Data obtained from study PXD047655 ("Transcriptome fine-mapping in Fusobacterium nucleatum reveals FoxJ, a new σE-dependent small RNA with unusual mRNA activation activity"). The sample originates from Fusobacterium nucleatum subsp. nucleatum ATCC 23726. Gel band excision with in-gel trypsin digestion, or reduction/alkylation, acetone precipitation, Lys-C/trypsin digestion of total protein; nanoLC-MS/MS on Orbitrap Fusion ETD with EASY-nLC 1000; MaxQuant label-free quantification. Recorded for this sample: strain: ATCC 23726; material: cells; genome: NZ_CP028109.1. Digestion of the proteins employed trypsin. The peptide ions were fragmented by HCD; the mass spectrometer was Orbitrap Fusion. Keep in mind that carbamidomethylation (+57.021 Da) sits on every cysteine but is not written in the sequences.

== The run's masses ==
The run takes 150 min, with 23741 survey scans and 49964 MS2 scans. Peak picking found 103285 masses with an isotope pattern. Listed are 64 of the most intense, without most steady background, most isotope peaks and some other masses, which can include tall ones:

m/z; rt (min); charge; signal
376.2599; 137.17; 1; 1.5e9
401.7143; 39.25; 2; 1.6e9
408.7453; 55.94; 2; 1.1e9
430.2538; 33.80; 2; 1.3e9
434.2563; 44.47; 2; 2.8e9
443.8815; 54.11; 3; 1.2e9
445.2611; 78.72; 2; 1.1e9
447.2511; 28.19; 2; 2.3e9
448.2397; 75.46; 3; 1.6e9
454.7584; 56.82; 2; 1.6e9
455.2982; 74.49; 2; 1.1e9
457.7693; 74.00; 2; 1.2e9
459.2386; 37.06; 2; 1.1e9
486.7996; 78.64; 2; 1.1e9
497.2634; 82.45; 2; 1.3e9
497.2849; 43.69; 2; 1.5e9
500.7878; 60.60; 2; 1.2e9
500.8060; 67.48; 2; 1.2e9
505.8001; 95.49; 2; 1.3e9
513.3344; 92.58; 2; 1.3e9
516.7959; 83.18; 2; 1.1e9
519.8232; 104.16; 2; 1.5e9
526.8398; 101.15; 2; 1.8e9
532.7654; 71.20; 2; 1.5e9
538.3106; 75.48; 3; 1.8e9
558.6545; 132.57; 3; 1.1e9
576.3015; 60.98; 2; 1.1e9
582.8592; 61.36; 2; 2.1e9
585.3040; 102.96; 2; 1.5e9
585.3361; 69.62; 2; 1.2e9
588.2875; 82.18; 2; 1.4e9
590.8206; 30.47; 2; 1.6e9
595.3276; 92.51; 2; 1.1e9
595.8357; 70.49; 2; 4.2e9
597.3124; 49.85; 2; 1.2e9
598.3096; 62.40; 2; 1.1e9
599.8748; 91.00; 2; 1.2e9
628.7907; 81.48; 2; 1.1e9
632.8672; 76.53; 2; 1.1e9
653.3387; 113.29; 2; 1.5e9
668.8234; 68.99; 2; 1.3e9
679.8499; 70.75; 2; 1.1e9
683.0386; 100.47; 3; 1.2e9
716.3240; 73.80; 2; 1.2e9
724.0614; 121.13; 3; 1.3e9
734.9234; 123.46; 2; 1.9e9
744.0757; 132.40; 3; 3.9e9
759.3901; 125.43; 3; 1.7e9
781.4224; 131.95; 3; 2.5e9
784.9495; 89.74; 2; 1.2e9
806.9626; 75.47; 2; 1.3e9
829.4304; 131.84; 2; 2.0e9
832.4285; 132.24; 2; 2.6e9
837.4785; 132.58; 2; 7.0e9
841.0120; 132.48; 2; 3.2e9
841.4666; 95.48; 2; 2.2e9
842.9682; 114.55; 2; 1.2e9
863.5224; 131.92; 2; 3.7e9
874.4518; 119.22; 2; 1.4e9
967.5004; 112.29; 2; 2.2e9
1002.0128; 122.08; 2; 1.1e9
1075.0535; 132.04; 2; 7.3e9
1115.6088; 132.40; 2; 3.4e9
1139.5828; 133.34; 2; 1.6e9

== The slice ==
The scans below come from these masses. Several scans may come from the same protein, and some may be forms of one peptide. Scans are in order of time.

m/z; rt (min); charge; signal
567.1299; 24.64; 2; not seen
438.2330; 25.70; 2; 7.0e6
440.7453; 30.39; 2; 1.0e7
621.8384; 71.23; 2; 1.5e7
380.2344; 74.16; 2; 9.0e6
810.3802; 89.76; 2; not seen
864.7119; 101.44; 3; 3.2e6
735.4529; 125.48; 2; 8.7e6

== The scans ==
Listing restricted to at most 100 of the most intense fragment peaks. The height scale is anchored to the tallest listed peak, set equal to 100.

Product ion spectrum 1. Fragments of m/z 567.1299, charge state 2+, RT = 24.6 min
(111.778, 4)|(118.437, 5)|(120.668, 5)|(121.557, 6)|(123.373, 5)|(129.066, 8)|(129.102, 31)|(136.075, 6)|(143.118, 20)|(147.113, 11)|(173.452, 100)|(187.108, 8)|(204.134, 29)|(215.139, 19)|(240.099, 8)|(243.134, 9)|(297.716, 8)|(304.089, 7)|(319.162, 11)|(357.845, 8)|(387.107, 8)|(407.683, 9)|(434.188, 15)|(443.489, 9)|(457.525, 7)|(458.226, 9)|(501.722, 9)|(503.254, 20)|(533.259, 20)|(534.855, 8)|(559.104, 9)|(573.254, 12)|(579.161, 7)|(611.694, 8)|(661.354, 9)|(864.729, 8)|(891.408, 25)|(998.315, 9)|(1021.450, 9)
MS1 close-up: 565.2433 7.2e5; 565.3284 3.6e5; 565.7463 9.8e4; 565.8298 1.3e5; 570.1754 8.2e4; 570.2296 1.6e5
Fragment annotation: nothing assigned
Interpretation: no peptide assigned

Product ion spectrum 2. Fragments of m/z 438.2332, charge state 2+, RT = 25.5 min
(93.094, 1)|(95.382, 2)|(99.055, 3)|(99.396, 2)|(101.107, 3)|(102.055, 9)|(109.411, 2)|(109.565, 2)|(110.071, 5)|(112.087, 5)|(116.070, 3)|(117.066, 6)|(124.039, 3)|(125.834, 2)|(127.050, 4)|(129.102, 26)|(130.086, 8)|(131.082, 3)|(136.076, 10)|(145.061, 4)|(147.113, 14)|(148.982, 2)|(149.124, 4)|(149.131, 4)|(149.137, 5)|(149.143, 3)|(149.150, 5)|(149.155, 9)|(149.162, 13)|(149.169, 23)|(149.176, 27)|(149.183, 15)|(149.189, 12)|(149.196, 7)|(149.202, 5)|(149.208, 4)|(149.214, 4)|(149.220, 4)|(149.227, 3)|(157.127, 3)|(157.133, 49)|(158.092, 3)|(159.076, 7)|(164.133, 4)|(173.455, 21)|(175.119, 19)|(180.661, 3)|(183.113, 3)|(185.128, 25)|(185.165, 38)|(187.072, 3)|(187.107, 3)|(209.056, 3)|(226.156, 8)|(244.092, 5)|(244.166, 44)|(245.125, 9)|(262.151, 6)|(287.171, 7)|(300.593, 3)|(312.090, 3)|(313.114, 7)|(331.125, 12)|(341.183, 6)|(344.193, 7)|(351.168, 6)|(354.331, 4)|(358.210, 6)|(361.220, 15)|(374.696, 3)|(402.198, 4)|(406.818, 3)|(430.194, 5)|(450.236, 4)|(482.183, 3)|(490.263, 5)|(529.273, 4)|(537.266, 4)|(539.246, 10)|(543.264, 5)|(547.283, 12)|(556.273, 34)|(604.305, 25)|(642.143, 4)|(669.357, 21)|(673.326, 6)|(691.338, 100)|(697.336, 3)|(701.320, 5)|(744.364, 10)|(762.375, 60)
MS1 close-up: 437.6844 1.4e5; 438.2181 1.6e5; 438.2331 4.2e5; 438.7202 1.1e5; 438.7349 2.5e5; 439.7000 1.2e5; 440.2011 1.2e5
Fragment annotation:
175.119  y1 +R
262.151  y2 +S
361.220  y3 +V
490.263  y4 +E
547.283  y5 +G
604.305  y6 +G
691.338  y7 +S
762.375  y8 +A
185.128  b2 +IA
158.092  y1-NH3
245.125  y2-NH3
344.193  y3-NH3
529.273  y5-H2O
673.326  y7-H2O
744.364  y8-H2O
157.133  a2
244.166  a3
117.066  int(SG-CO)
127.050  int(SG-H2O)
131.082  int(AS-CO)
145.061  int(SG)
159.076  int(AS)
187.072  int(GE)
187.107  int(VS)
244.092  int(GGE)
331.125  int(SGGE)
102.055  imm. E
112.087  imm. R-NH3
Interpretation: IASGGEVSR - very strong, 99%

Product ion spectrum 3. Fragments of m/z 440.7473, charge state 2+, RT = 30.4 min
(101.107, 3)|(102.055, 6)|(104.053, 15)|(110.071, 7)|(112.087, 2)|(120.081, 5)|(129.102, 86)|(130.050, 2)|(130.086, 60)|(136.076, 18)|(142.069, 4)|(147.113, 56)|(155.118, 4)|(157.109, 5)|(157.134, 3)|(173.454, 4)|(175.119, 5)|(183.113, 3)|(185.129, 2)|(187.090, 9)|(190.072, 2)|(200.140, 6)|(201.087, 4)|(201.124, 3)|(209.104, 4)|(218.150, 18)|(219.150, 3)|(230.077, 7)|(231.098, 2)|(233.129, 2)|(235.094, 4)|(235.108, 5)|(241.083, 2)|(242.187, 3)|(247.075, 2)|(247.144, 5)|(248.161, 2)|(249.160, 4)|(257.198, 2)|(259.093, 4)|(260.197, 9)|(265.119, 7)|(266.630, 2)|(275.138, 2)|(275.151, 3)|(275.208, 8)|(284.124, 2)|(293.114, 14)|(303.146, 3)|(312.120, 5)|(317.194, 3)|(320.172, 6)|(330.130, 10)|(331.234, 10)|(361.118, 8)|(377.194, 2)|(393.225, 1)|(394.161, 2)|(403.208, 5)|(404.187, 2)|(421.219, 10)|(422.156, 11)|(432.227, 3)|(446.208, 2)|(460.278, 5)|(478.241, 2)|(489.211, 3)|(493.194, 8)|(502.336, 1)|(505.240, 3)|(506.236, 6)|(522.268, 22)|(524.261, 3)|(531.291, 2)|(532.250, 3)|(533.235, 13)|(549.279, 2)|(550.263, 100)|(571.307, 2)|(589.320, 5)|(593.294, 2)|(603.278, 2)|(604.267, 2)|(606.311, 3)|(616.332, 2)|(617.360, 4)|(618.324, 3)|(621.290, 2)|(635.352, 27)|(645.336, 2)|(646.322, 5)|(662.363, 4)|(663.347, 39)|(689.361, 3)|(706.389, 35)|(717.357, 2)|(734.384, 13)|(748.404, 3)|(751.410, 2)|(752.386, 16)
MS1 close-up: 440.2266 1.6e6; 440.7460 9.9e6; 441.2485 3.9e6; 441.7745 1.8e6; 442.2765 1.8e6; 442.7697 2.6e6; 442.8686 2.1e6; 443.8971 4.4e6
Fragment annotation:
147.113  y1 +K
218.150  y2 +A
331.234  y3 +L
460.278  y4 +E
320.172  b2 +RY
421.219  b3 +T
550.263  b4 +E
663.347  b5 +L
734.384  b6 +A
129.102  y1-H2O
130.086  y1-NH3
200.140  y2-H2O
201.124  y2-NH3
303.146  b2-NH3
403.208  b3-H2O
532.250  b4-H2O
533.235  b4-NH3
266.630  b4-H2O 2+
645.336  b5-H2O
646.322  b5-NH3
717.357  b6-NH3
393.225  a3
522.268  a4
635.352  a5
706.389  a6
157.134  int(LA-CO)
185.129  int(LA)
231.098  int(TE)
265.119  int(YT)
394.161  int(YTE)
101.107  imm. K
102.055  imm. E
112.087  imm. R-NH3
136.076  imm. Y
Interpretation: RYTELAK - very strong, 99%

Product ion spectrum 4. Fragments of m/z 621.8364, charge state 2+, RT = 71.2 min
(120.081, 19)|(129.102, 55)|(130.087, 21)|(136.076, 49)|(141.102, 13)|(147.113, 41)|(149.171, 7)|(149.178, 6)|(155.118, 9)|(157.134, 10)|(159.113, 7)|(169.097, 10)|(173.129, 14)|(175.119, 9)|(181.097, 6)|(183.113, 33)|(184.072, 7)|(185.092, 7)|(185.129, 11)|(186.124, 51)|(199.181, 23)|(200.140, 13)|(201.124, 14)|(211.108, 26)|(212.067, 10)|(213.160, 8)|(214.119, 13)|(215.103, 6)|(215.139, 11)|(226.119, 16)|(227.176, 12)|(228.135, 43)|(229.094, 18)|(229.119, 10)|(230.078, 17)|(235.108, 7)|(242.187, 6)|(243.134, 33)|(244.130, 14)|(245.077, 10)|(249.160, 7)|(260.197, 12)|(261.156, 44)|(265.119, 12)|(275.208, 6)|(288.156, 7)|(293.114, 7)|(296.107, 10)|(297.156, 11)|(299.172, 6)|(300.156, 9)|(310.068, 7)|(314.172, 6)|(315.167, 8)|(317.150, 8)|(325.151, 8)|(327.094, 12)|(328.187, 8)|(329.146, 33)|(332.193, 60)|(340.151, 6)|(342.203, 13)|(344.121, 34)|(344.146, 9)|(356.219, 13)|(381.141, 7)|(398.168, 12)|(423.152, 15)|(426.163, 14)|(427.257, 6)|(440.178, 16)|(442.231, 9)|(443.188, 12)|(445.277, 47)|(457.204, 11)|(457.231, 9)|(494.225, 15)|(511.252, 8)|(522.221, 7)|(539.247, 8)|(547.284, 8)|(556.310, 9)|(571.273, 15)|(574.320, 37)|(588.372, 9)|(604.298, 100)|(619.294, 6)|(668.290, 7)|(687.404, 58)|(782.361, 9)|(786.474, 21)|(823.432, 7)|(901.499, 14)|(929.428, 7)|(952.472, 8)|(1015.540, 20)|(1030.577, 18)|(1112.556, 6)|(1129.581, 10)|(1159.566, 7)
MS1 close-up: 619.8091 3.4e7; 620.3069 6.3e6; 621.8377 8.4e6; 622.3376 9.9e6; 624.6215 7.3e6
Fragment annotation:
147.113  y1 +K
261.156  y2 +N
332.193  y3 +A
445.277  y4 +I
574.320  y5 +E
687.404  y6 +L
786.474  y7 +V
901.499  y8 +D
1015.540  y9 +N
1129.581  y10 +N
228.135  b2 +IN
457.204  b4 +ND
129.102  y1-H2O
130.087  y1-NH3
244.130  y2-NH3
315.167  y3-NH3
556.310  y5-H2O
1112.556  y10-NH3
211.108  b2-NH3
325.151  b3-NH3
440.178  b4-NH3
539.247  b5-NH3
200.140  a2
299.172  int(IAN)
314.172  int(EIA)
328.187  int(DVL)
329.146  int(NDV)
342.203  int(VLE)
344.121  int(NND)
356.219  int(LEI)
427.257  int(LEIA)
442.231  int(NDVL)
443.188  int(NNDV)
457.231  int(DVLE)
Interpretation: INNDVLEIANK - very strong, 99%

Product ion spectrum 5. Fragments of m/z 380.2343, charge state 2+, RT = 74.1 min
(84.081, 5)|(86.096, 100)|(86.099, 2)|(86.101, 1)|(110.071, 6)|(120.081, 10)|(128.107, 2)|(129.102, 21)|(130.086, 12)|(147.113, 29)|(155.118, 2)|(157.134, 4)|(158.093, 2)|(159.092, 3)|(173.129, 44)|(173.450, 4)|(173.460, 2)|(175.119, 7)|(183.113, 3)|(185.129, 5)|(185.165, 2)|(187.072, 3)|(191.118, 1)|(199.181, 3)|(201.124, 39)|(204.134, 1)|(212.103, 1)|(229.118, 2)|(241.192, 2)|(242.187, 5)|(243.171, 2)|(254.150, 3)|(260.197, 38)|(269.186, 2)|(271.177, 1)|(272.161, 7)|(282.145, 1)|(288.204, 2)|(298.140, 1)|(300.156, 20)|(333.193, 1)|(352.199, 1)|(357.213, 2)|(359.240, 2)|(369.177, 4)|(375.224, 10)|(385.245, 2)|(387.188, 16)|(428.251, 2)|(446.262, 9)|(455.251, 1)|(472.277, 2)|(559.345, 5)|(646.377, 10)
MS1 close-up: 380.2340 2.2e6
Fragment annotation:
147.113  y1 +K
260.197  y2 +L
375.224  y3 +D
446.262  y4 +A
559.345  y5 +L
646.377  y6 +S
201.124  b2 +IS
385.245  b4 +LA
129.102  y1-H2O
130.086  y1-NH3
242.187  y2-H2O
243.171  y2-NH3
357.213  y3-H2O
428.251  y4-H2O
183.113  b2-H2O
173.129  a2
157.134  int(LA-CO)
185.129  int(LA)
187.072  int(AD)
229.118  int(DL)
254.150  int(SLA-H2O)
272.161  int(SLA)
300.156  int(LAD)
387.188  int(SLAD)
84.081  imm. K-NH3
86.096  imm. L/I
Interpretation: ISLADLK - very strong, 99%

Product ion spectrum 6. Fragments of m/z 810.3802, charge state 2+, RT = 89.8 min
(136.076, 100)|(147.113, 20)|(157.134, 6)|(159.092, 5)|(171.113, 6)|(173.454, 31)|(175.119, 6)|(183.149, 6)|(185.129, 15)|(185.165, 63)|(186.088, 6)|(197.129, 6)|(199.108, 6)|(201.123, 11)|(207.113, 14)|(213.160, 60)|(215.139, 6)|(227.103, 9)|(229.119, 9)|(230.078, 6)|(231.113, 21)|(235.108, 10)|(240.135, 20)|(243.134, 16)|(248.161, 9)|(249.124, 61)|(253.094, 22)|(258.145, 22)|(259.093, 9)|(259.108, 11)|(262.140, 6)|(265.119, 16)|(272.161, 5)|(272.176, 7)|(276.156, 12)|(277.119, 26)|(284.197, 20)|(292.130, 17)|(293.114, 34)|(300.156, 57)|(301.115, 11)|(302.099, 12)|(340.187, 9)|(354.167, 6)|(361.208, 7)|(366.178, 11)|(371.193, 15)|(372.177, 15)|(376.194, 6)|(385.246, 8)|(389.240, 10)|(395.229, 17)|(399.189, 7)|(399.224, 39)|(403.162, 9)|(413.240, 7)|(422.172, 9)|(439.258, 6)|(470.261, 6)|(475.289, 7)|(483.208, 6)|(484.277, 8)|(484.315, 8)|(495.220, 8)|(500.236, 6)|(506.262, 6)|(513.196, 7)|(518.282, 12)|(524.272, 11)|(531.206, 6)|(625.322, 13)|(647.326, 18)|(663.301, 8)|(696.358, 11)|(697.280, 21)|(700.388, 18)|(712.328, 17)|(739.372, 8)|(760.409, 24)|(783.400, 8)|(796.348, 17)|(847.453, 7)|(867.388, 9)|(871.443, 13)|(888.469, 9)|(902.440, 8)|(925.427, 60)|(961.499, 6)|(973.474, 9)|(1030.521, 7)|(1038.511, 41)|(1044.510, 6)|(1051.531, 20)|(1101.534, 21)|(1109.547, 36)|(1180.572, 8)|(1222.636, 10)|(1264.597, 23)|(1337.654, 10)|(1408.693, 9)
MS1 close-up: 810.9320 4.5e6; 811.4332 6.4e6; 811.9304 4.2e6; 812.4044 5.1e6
Fragment annotation:
147.113  y1 +K
276.156  y2 +E
389.240  y3 +I
518.282  y4 +E
647.326  y5 +E
760.409  y6 +L
888.469  y7 +Q
1051.531  y8 +Y
1180.572  y9 +E
277.119  b2 +EF
258.145  y2-H2O
871.443  y7-NH3
259.108  b2-H2O
422.172  b3-H2O
249.124  a2
354.167  int(LEE-H2O)
371.193  int(QLE)
372.177  int(LEE)
500.236  int(QLEE)
136.076  imm. Y
Interpretation: EFYEYQLEEIEK - very strong, 99%

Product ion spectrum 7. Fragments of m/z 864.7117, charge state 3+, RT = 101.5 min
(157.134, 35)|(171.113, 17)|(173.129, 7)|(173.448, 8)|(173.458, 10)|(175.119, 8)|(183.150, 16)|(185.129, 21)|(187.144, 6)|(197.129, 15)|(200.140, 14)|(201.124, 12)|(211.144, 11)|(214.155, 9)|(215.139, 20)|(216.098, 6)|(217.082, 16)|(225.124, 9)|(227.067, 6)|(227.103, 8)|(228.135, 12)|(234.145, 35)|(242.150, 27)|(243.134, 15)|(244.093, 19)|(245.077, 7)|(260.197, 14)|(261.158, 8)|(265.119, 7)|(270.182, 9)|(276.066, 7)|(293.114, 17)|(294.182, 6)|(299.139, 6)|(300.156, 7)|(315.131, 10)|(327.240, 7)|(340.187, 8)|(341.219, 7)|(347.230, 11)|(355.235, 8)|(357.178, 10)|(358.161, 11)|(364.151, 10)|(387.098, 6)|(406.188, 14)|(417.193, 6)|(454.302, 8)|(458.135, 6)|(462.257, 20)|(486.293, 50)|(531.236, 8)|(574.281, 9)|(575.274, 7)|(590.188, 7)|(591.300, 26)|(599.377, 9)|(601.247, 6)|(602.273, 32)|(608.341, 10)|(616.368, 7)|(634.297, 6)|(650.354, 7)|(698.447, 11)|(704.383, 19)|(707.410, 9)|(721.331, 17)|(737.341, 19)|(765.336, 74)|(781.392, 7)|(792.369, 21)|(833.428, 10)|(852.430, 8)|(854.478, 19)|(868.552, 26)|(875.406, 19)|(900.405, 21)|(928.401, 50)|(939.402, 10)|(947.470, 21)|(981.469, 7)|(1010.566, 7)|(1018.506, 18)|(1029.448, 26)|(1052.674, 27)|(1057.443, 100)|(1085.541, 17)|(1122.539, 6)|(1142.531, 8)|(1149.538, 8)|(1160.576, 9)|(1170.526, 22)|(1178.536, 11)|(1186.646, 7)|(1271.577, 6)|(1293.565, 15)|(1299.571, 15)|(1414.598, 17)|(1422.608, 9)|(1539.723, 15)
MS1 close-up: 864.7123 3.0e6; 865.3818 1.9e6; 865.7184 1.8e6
Fragment annotation:
234.145  y2 +SK
347.230  y3 +I
462.257  y4 +D
591.300  y5 +E
704.383  y6 +I
833.428  y7 +E
947.470  y8 +N
1018.506  y9 +A
1178.536  y10 +C
1293.565  y11 +D
1422.608  y12 +E
417.193  b3 +RME
531.236  b4 +N
602.273  b5 +A
765.336  b6 +Y
928.401  b7 +Y
1057.443  b8 +E
1170.526  b9 +L
1299.571  b10 +E
1414.598  b11 +D
574.281  a5
737.341  a6
900.405  a7
1029.448  a8
1142.531  a9
1271.577  a10
315.131  int(ENA)
357.178  int(NEI)
358.161  int(LED)
Interpretation: RMENAYYELEDCANEIEDISK - very strong, 99%

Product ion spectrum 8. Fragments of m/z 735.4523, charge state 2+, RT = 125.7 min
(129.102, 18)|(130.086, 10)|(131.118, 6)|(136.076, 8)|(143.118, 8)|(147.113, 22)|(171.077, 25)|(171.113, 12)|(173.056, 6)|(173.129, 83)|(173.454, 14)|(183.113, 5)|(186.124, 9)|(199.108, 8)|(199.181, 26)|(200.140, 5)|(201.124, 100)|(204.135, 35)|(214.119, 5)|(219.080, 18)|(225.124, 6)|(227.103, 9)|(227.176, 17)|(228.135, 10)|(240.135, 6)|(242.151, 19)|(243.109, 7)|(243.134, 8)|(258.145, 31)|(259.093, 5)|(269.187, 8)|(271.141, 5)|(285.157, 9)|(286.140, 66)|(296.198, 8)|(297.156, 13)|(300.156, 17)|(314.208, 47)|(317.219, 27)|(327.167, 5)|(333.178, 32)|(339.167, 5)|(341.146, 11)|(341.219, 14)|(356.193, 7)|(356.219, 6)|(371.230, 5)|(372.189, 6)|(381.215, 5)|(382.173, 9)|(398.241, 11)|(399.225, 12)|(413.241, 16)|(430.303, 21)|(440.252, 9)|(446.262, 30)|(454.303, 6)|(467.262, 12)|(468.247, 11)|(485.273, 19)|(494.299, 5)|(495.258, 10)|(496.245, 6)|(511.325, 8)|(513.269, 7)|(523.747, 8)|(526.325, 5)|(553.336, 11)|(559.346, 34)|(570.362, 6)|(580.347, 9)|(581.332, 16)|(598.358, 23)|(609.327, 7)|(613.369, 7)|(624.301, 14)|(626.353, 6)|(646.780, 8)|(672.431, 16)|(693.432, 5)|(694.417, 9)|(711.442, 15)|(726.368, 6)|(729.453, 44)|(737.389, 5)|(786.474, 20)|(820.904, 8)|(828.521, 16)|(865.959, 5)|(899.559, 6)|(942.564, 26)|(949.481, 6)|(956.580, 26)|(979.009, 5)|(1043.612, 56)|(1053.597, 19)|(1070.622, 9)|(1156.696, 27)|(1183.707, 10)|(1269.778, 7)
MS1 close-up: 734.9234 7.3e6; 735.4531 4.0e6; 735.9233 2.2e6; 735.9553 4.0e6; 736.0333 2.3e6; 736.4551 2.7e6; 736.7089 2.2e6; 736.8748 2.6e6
Fragment annotation:
147.113  y1 +K
333.178  y3 +GE
446.262  y4 +I
559.346  y5 +L
672.431  y6 +L
786.474  y7 +N
899.559  y8 +I
956.580  y9 +G
1043.612  y10 +S
1156.696  y11 +L
1269.778  y12 +I
201.124  b2 +SI
314.208  b3 +I
129.102  y1-H2O
130.086  y1-NH3
258.145  y2-H2O
183.113  b2-H2O
296.198  b3-H2O
553.336  b6-H2O
173.129  a2
285.157  int(GIN)
300.156  int(IGE)
341.219  int(INL)
371.230  int(ILSG)
372.189  int(SGIN)
398.241  int(GINL)
413.241  int(LIGE)
454.303  int(INLL)
Interpretation: SIILSGINLLIGEK - very strong, 99%
Probable co-eluting peptide: DGILQNVGLELLGK (2+), giving b2 173.056, y2 204.135, b3 286.140, y3 317.219, b4 399.225, y4 430.303, y7 729.453, y8 828.521, y9 942.564, y10 1070.622, y11 1183.707

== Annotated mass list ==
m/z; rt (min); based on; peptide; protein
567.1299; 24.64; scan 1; unassigned; -
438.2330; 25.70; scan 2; IASGGEVSR; recN
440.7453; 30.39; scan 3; RYTELAK; recN
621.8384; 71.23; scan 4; INNDVLEIANK; recN
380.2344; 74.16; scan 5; ISLADLK; recN
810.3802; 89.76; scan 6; EFYEYQLEEIEK; recN
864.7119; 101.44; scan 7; RMENAYYELEDCANEIEDISK; recN
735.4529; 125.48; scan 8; SIILSGINLLIGEK; recN

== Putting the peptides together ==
- Scans 2, 3, 4, 5, 6, 7 and 8: 7 peptides of DNA repair protein RecN (recN, D5RDZ1). These scans cover residues 41-54, 116-122, 194-205, 267-294, 434-442 and 543-553 of its 558 residues.